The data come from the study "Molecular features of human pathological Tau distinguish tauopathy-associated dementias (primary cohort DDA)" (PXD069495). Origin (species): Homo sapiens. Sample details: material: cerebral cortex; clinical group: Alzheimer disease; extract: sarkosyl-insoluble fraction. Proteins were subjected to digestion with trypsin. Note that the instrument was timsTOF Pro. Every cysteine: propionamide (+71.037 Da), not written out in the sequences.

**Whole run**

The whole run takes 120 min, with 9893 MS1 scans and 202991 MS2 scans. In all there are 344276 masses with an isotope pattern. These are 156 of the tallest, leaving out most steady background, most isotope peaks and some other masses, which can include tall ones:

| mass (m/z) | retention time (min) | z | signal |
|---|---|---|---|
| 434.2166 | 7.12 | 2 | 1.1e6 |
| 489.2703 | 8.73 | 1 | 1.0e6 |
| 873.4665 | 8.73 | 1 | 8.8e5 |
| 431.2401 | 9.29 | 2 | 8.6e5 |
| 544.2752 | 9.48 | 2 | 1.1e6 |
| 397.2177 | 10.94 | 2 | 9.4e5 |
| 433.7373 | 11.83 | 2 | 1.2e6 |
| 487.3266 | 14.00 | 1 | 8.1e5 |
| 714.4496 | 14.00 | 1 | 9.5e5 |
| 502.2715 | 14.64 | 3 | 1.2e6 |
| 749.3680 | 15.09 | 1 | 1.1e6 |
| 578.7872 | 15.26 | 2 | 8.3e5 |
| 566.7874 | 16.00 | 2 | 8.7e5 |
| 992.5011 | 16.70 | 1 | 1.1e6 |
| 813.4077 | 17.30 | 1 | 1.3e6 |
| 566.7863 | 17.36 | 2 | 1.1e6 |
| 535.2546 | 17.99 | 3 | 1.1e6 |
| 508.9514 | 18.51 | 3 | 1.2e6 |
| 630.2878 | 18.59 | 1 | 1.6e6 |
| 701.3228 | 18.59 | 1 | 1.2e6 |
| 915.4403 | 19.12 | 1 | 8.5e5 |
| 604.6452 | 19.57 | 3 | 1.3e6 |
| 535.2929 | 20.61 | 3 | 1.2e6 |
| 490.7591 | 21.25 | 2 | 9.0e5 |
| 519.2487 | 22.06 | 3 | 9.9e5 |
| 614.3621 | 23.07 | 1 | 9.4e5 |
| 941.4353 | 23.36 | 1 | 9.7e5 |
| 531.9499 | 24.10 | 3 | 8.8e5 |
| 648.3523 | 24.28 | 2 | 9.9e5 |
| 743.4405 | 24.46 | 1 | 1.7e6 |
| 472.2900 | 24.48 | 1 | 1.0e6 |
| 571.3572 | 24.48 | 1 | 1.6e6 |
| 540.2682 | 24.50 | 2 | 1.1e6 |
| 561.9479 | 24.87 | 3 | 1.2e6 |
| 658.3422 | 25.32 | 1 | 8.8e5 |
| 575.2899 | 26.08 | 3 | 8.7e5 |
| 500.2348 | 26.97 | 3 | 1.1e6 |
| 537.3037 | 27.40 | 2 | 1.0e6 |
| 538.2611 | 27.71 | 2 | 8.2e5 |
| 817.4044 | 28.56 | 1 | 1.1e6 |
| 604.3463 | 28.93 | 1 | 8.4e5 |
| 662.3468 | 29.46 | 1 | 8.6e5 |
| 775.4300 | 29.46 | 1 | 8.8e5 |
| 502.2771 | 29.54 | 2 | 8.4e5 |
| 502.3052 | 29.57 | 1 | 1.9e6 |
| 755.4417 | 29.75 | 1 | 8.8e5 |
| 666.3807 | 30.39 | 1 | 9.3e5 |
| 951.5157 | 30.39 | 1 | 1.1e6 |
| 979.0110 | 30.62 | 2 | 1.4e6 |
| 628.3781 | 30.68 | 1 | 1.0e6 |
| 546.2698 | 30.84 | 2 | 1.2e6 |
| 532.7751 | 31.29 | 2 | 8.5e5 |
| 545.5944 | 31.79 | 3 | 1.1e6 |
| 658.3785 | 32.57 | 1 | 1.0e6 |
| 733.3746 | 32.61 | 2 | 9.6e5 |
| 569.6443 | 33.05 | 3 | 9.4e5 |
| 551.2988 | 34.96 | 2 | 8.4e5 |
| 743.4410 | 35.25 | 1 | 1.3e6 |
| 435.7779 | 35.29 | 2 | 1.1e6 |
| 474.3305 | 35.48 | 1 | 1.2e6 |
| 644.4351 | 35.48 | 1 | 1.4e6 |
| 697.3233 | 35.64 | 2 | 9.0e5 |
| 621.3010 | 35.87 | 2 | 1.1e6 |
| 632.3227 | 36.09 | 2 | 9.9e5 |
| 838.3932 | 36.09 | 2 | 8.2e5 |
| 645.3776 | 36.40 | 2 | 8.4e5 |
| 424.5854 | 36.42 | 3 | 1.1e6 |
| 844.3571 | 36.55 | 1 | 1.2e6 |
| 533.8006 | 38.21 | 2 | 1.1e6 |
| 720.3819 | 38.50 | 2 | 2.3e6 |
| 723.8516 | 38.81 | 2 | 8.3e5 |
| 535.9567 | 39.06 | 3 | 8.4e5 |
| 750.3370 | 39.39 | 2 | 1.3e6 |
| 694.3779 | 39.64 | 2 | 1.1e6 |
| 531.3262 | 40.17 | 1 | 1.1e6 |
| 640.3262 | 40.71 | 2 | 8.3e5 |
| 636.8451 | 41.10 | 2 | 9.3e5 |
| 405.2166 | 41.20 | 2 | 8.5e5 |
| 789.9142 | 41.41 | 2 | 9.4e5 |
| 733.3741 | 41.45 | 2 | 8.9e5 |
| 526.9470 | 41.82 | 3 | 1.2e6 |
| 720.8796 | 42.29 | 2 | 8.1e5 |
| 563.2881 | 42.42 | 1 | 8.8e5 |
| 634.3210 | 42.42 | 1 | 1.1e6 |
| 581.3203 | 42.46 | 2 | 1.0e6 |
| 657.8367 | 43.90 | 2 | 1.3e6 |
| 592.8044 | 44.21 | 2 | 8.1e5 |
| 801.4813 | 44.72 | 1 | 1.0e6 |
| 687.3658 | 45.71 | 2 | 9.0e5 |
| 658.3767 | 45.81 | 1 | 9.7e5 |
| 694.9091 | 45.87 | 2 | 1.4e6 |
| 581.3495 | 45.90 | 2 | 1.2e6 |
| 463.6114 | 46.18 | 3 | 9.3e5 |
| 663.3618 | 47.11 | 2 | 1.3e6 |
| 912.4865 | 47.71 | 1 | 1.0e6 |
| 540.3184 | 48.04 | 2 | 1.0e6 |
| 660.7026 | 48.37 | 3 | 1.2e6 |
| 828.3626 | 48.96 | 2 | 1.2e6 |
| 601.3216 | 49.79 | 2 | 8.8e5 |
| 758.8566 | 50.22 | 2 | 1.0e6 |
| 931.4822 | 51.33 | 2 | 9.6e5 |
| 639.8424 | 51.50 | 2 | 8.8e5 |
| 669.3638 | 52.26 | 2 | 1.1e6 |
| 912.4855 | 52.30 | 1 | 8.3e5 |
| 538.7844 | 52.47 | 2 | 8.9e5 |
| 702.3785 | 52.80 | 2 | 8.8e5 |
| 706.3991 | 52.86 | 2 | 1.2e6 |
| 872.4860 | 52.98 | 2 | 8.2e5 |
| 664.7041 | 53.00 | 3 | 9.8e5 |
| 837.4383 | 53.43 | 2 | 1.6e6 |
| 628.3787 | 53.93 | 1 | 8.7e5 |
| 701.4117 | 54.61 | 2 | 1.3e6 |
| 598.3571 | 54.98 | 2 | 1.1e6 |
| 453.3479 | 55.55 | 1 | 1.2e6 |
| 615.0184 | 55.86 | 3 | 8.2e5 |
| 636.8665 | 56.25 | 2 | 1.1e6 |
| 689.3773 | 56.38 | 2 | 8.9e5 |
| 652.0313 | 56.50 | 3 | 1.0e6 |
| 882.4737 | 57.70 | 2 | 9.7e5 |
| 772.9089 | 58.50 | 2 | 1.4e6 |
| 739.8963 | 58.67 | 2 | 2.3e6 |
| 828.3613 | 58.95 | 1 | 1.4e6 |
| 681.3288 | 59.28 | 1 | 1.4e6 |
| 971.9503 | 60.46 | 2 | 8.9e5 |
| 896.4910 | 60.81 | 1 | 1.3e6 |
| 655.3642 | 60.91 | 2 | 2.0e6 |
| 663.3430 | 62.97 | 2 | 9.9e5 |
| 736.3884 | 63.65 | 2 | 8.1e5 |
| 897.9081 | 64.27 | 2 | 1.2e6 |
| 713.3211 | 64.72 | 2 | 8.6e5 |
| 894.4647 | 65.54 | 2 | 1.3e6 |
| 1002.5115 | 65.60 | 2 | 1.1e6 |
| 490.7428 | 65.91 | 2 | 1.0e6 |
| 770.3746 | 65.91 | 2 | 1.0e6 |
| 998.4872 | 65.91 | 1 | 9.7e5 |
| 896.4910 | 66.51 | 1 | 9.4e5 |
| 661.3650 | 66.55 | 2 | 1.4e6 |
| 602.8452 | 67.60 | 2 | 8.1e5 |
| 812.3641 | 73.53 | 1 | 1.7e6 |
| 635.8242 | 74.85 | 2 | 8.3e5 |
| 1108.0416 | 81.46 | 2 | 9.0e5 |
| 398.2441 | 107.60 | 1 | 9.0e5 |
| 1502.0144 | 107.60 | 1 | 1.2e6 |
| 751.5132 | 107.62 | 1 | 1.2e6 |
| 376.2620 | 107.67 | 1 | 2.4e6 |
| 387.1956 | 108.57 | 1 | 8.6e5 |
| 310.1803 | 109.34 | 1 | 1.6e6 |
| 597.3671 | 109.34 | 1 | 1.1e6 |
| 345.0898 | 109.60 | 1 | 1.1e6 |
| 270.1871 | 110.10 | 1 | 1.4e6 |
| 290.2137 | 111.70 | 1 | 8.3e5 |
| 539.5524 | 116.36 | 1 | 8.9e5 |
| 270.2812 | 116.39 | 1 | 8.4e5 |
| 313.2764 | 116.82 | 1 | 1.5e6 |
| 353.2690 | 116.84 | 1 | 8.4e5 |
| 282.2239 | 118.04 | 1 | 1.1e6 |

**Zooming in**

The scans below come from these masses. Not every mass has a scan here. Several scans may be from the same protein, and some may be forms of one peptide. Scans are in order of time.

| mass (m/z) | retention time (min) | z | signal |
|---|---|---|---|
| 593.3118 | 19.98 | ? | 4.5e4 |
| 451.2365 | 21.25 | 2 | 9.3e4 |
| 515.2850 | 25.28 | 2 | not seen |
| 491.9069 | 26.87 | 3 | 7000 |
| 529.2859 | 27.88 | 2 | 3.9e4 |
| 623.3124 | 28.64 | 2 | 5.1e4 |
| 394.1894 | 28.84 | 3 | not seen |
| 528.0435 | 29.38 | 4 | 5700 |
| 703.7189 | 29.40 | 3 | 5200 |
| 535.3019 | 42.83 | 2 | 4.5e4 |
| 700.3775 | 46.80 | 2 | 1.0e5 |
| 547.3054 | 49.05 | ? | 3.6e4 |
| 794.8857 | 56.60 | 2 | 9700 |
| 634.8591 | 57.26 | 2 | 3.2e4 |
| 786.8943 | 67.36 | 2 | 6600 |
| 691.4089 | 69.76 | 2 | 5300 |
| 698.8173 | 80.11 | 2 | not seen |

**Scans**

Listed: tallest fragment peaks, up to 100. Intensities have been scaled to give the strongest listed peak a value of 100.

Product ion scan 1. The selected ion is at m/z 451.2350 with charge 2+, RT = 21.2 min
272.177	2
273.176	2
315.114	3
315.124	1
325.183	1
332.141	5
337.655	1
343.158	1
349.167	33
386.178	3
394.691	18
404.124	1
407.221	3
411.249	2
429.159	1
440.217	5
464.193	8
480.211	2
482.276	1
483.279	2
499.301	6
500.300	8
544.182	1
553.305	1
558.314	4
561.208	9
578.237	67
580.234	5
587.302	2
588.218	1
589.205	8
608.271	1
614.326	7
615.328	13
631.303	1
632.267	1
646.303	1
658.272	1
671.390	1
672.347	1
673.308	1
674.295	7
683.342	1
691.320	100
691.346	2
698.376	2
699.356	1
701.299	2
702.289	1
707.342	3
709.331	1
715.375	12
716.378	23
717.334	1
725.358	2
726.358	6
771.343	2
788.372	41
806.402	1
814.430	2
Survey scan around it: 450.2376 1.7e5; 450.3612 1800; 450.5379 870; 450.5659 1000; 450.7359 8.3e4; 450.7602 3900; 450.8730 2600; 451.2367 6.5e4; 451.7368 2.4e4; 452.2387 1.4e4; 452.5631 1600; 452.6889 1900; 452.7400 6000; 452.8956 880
Best hit: LPLNDCR
Estimated confidence: high
Lower-ranked matches: n/a
Annotated peaks: y2-NH3 at 332.141; y5-NH3++ at 337.655; y2 at 349.167; y6-NH3++ at 386.178; y6++ at 394.691; int NDC at 404.124; int PLND at 440.217; y3 at 464.193; b5 at 553.305; y4-NH3 at 561.208; y4 at 578.237; y5-H2O at 673.308; y5-NH3 at 674.295; y5 at 691.320; b6-H2O at 709.331; y6-NH3 at 771.343; y6 at 788.372

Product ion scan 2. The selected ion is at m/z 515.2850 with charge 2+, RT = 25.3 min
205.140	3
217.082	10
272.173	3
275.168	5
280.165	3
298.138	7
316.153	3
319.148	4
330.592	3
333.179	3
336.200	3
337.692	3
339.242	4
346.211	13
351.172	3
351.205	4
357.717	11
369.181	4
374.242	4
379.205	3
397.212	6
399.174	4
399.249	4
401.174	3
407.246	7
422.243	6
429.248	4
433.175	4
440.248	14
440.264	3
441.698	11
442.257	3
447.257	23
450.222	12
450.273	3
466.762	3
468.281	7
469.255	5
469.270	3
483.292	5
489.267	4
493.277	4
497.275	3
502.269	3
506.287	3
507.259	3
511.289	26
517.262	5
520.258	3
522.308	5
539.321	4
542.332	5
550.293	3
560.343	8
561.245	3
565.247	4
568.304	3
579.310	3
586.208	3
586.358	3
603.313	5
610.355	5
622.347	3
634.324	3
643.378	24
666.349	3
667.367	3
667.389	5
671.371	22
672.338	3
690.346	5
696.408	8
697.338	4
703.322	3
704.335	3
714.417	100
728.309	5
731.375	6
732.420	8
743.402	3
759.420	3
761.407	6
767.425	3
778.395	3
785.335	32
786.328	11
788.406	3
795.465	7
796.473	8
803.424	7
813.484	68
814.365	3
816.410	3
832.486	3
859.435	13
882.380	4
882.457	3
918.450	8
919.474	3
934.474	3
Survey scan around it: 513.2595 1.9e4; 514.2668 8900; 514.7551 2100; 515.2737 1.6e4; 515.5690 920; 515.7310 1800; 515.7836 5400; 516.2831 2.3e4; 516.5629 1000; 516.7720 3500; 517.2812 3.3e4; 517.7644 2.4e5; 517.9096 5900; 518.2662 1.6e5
Best hit: SEVAT(-h2o)LTAAGK
Estimated confidence: fairly high
Lower-ranked matches: n/a
Annotated peaks: b2 at 217.082; y3 at 275.168; b3-H2O at 298.138; b3 at 316.153; y4 at 346.211; y8++ at 357.717; b4-H2O at 369.181; y9++ at 407.246; y5-H2O at 429.248; y5 at 447.257; y6-H2O at 542.332; y6 at 560.343; y7 at 643.378; b7-H2O at 666.349; y8-H2O at 696.408; y8 at 714.417; y9-H2O at 795.465; y9 at 813.484

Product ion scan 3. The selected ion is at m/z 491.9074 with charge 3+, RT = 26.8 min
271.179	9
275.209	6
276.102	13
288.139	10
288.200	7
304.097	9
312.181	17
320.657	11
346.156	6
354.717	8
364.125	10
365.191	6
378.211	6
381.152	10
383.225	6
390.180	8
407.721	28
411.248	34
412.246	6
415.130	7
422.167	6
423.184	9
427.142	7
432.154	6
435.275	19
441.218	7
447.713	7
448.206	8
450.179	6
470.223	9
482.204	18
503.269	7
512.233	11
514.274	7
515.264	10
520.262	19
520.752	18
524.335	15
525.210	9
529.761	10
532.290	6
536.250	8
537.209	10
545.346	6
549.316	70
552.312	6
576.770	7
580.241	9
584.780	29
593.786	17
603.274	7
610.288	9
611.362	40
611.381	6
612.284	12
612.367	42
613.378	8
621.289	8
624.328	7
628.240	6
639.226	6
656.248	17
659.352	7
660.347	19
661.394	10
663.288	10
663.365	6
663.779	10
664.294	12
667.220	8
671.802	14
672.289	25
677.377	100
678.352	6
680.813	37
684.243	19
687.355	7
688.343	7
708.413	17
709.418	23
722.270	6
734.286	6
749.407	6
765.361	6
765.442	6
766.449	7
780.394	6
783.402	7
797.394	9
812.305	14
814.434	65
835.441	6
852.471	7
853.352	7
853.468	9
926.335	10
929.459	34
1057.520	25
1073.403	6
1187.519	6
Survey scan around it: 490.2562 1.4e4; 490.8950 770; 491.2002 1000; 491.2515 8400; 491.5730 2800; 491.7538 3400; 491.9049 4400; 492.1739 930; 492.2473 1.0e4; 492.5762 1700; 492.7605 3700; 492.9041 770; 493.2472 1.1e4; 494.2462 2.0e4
Best hit: ICEQDHQNFLR
Estimated confidence: high
Lower-ranked matches: n/a
Annotated peaks: y2-NH3 at 271.179; int CE-CO at 276.102; b2 at 288.139; y2 at 288.200; int CE at 304.097; int QDH at 381.152; int QNF at 390.180; y6++ at 407.721; int CEQ at 432.154; y3 at 435.275; y8-H2O++ at 520.262; y8-NH3++ at 520.752; y4-NH3 at 532.290; y4 at 549.316; y9-H2O++ at 584.780; y9++ at 593.786; y5-NH3 at 660.347; y10-H2O++ at 671.802; y10-NH3++ at 672.289; y5 at 677.377; y10++ at 680.813; y6 at 814.434; y7 at 929.459; y8 at 1057.520

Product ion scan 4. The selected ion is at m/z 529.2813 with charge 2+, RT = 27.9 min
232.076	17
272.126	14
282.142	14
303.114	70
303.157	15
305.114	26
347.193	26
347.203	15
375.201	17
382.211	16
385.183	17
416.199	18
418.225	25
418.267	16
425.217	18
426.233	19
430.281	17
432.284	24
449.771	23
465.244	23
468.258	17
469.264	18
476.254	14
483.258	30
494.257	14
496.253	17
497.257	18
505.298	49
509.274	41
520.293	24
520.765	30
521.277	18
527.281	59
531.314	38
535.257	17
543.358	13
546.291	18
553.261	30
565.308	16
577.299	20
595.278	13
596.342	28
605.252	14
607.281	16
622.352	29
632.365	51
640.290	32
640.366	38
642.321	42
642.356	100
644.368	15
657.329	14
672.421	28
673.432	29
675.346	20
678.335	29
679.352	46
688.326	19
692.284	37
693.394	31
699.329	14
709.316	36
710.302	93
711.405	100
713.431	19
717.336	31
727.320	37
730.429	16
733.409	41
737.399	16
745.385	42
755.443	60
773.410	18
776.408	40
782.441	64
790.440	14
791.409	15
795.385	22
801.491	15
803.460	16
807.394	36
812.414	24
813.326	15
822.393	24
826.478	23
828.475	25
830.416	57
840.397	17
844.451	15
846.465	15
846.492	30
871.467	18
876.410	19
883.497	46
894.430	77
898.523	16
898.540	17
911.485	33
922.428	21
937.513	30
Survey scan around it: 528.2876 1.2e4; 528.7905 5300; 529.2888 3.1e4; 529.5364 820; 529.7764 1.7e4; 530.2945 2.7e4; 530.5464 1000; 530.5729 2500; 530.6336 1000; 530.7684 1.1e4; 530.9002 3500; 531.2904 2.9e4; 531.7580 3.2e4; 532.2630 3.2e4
Best hit: CGAIHSSIAK
Estimated confidence: high
Lower-ranked matches: n/a
Annotated peaks: b2 at 232.076; b3 at 303.114; b4 at 416.199; y4 at 418.267; int IHSS at 425.217; y5 at 505.298; p-NH3++ at 520.765; b5 at 553.261; b6 at 640.290; y6 at 642.356; a7 at 699.329; b7-H2O at 709.316; b7 at 727.320; y7 at 755.443; a8 at 812.414; b8-H2O at 822.393; y8 at 826.478; b8 at 840.397; y9 at 883.497

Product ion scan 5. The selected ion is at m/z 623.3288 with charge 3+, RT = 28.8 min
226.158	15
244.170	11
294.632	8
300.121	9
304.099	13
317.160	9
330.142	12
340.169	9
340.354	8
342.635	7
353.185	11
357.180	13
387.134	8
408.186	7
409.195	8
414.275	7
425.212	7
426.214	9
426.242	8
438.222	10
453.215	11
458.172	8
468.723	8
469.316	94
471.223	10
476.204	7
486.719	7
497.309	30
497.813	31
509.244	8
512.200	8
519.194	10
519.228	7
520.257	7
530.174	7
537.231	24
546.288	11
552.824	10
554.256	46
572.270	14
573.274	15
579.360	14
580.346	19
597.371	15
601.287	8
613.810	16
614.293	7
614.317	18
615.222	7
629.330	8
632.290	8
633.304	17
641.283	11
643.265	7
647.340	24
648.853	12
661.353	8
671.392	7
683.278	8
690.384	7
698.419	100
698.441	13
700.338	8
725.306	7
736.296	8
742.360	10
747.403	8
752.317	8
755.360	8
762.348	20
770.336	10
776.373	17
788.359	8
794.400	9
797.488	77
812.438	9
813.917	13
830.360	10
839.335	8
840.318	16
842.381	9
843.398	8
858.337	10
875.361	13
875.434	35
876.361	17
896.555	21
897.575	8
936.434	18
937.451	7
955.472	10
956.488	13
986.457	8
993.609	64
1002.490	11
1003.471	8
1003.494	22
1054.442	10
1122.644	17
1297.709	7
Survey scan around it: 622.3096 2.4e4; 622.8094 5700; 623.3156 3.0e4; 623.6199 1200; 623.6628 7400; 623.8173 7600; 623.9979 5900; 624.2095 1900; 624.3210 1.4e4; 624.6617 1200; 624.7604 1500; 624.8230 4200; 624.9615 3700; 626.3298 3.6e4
Best hit: ELNNTCEPVVTQPKPK
Estimated confidence: high
Lower-ranked matches: n/a
Annotated peaks: y2 at 244.170; int CE at 304.099; int NNT at 330.142; b3 at 357.180; b4-H2O at 453.215; y4 at 469.316; b4 at 471.223; y9++ at 497.309; y9++ 13C at 497.813; y10-H2O++ at 552.824; b5-H2O at 554.256; b5 at 572.270; y5-NH3 at 580.346; y5 at 597.371; y11++ at 648.853; y12-H2O++ at 690.384; y6 at 698.419; y13-H2O++ at 747.403; y7 at 797.488; b7-NH3 at 858.337; b7 at 875.361; y8 at 896.555; y9 at 993.609; b9-NH3 at 1054.442; y10 at 1122.644

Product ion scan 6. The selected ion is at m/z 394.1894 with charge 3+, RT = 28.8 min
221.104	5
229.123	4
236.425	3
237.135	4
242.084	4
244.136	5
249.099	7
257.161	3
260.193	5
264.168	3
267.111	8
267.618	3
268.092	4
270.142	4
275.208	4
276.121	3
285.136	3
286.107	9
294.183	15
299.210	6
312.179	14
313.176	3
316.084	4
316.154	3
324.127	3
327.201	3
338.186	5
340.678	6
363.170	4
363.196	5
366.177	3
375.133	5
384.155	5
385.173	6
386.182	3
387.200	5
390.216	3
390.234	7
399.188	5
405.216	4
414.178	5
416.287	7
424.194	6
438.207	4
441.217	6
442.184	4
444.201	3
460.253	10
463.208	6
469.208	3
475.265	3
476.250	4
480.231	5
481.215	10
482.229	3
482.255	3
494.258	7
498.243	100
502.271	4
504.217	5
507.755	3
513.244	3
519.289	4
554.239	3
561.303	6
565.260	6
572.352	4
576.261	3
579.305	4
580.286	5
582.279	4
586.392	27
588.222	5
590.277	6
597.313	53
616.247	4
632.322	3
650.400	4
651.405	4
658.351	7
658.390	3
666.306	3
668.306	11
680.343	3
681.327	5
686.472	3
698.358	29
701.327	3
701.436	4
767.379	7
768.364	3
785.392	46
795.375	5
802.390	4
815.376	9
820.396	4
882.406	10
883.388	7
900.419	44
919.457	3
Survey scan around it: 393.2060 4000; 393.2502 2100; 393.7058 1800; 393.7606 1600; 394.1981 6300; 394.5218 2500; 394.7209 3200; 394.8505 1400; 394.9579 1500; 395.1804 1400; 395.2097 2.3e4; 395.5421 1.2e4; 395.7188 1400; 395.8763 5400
Best hit: VEHFCAEFK
Estimated confidence: low
Lower-ranked matches: n/a
Annotated peaks: b2 at 229.123; y2 at 294.183; a3 at 338.186; b3 at 366.177; y6-H2O++ at 399.188; y3-H2O at 405.216; y4-H2O at 476.250; y4 at 494.258; b4 at 513.244; y5 at 668.306; y6 at 815.376

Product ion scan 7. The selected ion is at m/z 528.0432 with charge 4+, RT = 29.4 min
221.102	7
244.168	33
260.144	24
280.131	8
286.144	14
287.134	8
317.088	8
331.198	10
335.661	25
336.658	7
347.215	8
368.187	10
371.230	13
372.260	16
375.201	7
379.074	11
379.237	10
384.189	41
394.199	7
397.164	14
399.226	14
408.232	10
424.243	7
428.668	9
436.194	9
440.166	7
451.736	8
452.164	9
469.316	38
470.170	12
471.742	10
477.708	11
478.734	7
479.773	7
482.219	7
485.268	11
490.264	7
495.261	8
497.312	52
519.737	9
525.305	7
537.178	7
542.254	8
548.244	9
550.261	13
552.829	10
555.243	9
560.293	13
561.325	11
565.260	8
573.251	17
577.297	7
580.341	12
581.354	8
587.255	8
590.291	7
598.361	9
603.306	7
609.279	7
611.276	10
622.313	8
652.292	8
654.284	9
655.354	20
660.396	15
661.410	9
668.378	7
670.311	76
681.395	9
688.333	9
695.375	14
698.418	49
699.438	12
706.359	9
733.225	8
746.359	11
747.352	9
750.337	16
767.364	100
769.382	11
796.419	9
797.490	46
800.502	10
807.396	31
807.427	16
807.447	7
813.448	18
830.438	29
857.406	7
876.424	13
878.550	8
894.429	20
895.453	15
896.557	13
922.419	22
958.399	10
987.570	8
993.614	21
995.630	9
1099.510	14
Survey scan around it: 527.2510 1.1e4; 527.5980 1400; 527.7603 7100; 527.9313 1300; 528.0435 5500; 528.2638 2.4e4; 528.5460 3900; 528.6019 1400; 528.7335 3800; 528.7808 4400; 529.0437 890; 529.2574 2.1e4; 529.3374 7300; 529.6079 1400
Relative to scan 5, the neutral mass is about 241.18 Da heavier. Recurring here: that scan's y2, y4, y6, y7, y8, y9 and y9++. Moved by the same mass: scan 5's b3 to 598.361 (b5 here), b5 to 813.448 (b7 here).
Best hit: IKELNNTCEPVVTQPKPK
Estimated confidence: high
Lower-ranked matches: n/a
Annotated peaks: y2 at 244.168; b3 at 371.230; y3 at 372.260; y4 at 469.316; y9++ at 497.312; int PVVTQ at 525.305; b9-NH3++ at 550.261; y10-H2O++ at 552.829; b5-H2O at 580.341; b5 at 598.361; y6-NH3 at 681.395; b6-NH3 at 695.375; y6 at 698.418; b12++ at 706.359; b7-NH3 at 796.419; y7 at 797.490; b7 at 813.448; y8-H2O at 878.550; y8 at 896.557; y9 at 993.614; b9-NH3 at 1099.510

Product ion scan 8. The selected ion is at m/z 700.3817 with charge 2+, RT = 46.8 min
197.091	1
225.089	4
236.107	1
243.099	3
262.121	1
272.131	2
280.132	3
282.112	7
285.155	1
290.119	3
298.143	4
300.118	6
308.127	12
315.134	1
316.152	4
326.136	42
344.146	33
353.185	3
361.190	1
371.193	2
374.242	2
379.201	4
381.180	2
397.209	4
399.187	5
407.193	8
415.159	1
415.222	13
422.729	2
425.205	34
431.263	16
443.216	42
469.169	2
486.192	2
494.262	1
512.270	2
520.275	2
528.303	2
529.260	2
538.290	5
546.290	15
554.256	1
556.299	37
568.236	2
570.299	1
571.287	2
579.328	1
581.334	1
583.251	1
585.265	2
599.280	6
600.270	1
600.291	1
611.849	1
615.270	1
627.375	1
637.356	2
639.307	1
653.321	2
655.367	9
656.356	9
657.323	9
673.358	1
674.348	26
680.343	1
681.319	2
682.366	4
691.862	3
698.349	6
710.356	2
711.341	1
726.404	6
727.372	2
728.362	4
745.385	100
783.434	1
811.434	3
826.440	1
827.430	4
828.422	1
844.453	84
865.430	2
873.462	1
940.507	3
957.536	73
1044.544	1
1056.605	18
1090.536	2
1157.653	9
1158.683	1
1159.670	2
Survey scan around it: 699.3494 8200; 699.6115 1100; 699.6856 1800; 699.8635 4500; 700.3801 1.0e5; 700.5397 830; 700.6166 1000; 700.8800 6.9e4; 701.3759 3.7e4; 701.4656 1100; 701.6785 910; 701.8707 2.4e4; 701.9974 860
Best hit: CMRLVAVICHL
Estimated confidence: medium
Lower-ranked matches: n/a
Annotated peaks: b7++ at 422.729; y3 at 443.216; y4 at 556.299; y5 at 655.367; b5-NH3 at 657.323; b5 at 674.348; p-NH3++ at 691.862; y6 at 726.404; b6-H2O at 727.372; b6-NH3 at 728.362; b6 at 745.385; b7-H2O at 826.440; b7-NH3 at 827.430; b7 at 844.453; b8-NH3 at 940.507; b8 at 957.536

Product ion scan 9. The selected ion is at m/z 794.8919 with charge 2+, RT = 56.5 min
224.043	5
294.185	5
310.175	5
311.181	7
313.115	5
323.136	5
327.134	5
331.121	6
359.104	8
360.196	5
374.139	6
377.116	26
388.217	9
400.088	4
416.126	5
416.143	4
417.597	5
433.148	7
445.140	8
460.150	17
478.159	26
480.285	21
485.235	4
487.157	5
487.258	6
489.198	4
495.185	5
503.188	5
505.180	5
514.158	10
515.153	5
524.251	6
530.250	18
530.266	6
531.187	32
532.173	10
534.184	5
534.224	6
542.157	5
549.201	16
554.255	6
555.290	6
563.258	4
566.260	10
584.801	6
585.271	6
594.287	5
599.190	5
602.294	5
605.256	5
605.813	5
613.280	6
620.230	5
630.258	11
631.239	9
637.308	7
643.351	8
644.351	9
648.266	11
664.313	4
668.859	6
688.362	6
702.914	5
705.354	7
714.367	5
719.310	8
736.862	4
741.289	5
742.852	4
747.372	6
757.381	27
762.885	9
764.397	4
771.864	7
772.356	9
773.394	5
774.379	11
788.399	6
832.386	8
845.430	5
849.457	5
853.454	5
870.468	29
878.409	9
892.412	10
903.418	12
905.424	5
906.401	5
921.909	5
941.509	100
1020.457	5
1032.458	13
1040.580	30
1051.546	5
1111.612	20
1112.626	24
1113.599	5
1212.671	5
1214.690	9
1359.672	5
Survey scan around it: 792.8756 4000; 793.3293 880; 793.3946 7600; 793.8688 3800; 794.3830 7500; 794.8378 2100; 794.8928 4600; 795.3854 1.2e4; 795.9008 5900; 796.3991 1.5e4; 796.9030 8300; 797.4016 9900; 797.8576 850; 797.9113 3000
Best hit: NDM(ox)TAVALNYGIYK
Estimated confidence: high
Lower-ranked matches: n/a
Annotated peaks: y2 at 310.175; b3-CH4SO at 313.115; b3-H2O at 359.104; b3 at 377.116; b4-H2O at 460.150; b4 at 478.159; y4 at 480.285; b5-H2O at 531.187; b5-NH3 at 532.173; b5 at 549.201; b6-H2O at 630.258; b6-NH3 at 631.239; y5 at 643.351; b6 at 648.266; b7 at 719.310; y6 at 757.381; p-CH4SO++ at 762.885; b8 at 832.386; y7-NH3 at 853.454; y7 at 870.468; y8 at 941.509; y9 at 1040.580; y10 at 1111.612; y11 at 1212.671; y12 at 1359.672

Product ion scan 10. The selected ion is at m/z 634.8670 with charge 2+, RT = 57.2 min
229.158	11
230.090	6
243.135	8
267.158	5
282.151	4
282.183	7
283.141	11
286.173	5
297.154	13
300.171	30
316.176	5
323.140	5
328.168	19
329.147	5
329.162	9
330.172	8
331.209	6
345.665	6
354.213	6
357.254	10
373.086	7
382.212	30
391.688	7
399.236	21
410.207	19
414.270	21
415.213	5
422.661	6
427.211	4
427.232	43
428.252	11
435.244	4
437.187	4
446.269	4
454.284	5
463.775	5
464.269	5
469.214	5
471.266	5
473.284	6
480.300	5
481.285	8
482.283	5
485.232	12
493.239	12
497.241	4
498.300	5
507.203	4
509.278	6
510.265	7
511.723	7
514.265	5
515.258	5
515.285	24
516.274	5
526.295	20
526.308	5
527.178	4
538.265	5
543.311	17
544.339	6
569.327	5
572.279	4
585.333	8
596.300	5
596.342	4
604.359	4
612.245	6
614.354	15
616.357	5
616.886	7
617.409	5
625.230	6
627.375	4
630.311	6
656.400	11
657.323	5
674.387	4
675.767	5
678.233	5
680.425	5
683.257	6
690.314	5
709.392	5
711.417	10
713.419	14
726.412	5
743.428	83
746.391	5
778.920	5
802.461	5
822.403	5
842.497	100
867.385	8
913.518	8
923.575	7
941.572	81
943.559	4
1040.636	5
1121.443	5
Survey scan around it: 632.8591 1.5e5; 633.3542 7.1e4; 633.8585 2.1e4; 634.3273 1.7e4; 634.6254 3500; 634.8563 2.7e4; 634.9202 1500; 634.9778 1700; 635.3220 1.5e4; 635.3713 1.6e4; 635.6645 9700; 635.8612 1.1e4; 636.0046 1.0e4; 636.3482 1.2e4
Best hit: GGNVVVSLEGKPL
Estimated confidence: high
Lower-ranked matches: n/a
Annotated peaks: y2 at 229.158; int LE at 243.135; b4 at 328.168; y3 at 357.254; a5 at 399.236; b5-NH3 at 410.207; y4 at 414.270; b5 at 427.232; int LEGK at 428.252; b6-NH3 at 509.278; b6 at 526.295; y5 at 543.311; b12++ at 569.327; b7-NH3 at 596.300; y6 at 656.400; b8-NH3 at 709.392; b8 at 726.412; y7 at 743.428; y8 at 842.497; y9 at 941.572; y10 at 1040.636

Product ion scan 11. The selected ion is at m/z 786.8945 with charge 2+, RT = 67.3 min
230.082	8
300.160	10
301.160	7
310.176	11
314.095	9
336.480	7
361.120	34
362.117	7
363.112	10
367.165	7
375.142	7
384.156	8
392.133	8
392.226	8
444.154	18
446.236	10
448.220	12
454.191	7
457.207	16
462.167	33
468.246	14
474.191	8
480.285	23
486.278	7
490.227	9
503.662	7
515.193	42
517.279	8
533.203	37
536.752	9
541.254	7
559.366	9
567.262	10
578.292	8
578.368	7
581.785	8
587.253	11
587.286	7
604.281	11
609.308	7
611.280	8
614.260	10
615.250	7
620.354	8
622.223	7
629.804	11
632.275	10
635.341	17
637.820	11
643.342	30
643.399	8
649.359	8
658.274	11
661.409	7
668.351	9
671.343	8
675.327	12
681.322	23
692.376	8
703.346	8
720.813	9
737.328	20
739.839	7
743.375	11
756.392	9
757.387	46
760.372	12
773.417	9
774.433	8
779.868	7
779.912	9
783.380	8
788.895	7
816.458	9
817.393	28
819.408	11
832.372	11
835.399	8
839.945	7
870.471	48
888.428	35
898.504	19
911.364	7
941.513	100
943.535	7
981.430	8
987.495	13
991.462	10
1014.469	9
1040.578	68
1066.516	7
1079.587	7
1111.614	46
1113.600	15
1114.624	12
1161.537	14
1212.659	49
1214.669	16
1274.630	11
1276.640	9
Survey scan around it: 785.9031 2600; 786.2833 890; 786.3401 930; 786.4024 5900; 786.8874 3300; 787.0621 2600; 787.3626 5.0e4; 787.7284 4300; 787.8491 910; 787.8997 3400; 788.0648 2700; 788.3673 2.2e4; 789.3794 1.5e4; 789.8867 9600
Compared with scan 9, the neutral mass is about 15.99 Da lighter. Shared peaks include that scan's y4, y5, y6, y7, y8, y9, y10 and y11. Shifted by that mass: scan 9's b3 to 361.120, b4 to 462.167, b5 to 533.203, b6 to 632.275.
Best hit: NDMTAVALNYGIYK
Estimated confidence: high
Lower-ranked matches: n/a
Annotated peaks: y2 at 310.176; b3 at 361.120; b4-H2O at 444.154; int LNYG at 448.220; b4 at 462.167; y4 at 480.285; b5-H2O at 515.193; b5 at 533.203; b6-H2O at 614.260; b6-NH3 at 615.250; b6 at 632.275; y5 at 643.342; y6 at 757.387; y7 at 870.471; y8 at 941.513; y9 at 1040.578; y10 at 1111.614; y11 at 1212.659

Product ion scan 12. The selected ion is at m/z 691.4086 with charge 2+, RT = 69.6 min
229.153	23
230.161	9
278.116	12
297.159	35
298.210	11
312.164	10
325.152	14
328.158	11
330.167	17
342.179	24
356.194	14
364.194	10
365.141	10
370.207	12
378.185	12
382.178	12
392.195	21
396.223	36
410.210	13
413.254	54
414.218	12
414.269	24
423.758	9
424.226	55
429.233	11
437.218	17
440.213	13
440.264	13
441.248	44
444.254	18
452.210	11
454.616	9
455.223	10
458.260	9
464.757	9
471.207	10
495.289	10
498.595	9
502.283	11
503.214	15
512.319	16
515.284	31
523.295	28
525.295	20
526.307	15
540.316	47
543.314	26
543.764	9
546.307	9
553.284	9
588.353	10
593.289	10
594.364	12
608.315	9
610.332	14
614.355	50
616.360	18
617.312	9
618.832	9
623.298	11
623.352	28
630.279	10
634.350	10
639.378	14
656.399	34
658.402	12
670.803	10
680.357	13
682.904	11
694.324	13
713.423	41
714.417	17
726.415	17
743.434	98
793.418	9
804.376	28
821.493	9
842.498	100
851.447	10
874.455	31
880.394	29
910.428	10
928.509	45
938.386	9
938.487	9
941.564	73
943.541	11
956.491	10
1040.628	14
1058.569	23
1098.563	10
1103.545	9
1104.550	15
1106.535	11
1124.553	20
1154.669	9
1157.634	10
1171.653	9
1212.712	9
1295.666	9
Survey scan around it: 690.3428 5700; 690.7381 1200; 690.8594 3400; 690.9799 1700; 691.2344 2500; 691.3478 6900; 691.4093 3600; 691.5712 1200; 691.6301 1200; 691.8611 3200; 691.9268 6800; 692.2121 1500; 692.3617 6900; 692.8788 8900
Relative to scan 10, this peptide measures about 113.08 Da heavier. Recurring here: that scan's y2, y4, y5, y6, y7, y8, y9 and y10. Moved by the same mass: scan 10's b4 to 441.248 (b5 here), b5 to 540.316 (b6 here), b6 to 639.378 (b7 here).
Best hit: LGGNVVVSLEGKPL
Estimated confidence: high
Lower-ranked matches: n/a
Annotated peaks: y2 at 229.153; int VVV at 298.210; b4-NH3 at 325.152; int SLE at 330.167; b4 at 342.179; int GNVV at 370.207; a5 at 413.254; y4 at 414.269; b5-NH3 at 424.226; int VSLE at 429.233; b5 at 441.248; a6 at 512.319; b6-NH3 at 523.295; y5-H2O at 525.295; b6 at 540.316; y5 at 543.314; b7 at 639.378; y6 at 656.399; p-NH3++ at 682.904; b8 at 726.415; y7 at 743.434; b9-H2O at 821.493; y8 at 842.498; y9 at 941.564; y10 at 1040.628; y11 at 1154.669

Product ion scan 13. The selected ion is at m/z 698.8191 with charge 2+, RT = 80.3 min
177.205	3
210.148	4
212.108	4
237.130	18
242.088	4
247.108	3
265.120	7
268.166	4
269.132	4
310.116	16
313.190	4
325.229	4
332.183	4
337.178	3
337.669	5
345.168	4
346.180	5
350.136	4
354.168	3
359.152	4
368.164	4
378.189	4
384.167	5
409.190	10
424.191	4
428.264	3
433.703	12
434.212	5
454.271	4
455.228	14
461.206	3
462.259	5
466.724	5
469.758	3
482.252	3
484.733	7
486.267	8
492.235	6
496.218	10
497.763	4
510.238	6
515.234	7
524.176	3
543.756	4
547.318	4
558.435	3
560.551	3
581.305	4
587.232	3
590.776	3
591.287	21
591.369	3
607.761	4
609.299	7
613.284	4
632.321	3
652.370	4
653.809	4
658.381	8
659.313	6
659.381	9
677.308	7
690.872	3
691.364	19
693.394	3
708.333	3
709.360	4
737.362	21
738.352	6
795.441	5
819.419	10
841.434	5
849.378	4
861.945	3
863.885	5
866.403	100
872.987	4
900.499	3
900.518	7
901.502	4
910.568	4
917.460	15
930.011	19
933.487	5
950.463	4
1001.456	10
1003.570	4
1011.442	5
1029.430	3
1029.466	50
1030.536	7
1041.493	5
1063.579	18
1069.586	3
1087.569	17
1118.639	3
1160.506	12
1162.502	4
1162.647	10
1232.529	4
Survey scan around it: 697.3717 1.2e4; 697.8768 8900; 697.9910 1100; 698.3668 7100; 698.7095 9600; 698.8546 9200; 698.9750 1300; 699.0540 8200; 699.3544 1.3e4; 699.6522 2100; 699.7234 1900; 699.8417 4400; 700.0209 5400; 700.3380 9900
Best hit: unidentified

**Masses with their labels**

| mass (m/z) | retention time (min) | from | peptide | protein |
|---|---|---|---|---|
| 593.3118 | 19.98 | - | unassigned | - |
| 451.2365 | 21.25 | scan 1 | LPLNDCR | CFL2 |
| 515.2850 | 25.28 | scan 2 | SEVAT(-h2o)LTAAGK | ATP5F1C |
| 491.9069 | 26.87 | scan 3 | ICEQDHQNFLR | HSPH1 |
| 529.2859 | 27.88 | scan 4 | CGAIHSSIAK | ATP5F1C |
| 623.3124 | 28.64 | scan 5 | ELNNTCEPVVTQPKPK | HSPH1 |
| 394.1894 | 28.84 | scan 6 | VEHFCAEFK (uncertain) | HSPH1, if the peptide is right |
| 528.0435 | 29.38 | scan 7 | IKELNNTCEPVVTQPKPK | HSPH1 |
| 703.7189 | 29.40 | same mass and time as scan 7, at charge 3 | IKELNNTCEPVVTQPKPK | HSPH1 |
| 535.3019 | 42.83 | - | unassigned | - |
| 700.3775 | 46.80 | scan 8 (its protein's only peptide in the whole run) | CMRLVAVICHL (uncertain) | PCNX1, if the peptide is right (rests on one peptide) |
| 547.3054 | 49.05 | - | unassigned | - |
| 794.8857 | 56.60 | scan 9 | NDM(ox)TAVALNYGIYK | HSPH1 |
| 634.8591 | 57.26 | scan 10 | GGNVVVSLEGKPL | CFL2 |
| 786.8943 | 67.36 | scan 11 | NDMTAVALNYGIYK | HSPH1 |
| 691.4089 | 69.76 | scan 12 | LGGNVVVSLEGKPL | CFL2 |
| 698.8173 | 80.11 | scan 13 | unassigned | - |

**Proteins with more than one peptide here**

- Scans 1, 10 and 12: 3 peptides of Cofilin-2 (CFL2, Q9Y281). These scans cover residues 75-81 and 153-166 of its 166 residues.
- Scans 2 and 4: 2 peptides of ATP synthase F(1) complex subunit gamma, mitochondrial (ATP5F1C, P36542). These scans cover residues 103-112 and 116-126 of its 298 residues.
- Scans 3, 5, 7, 9 and 11: 4 peptides of Heat shock protein 105 kDa (HSPH1, Q92598). These scans cover residues 172-185, 657-667 and 789-806 of its 858 residues. Scan 6 may belong here too.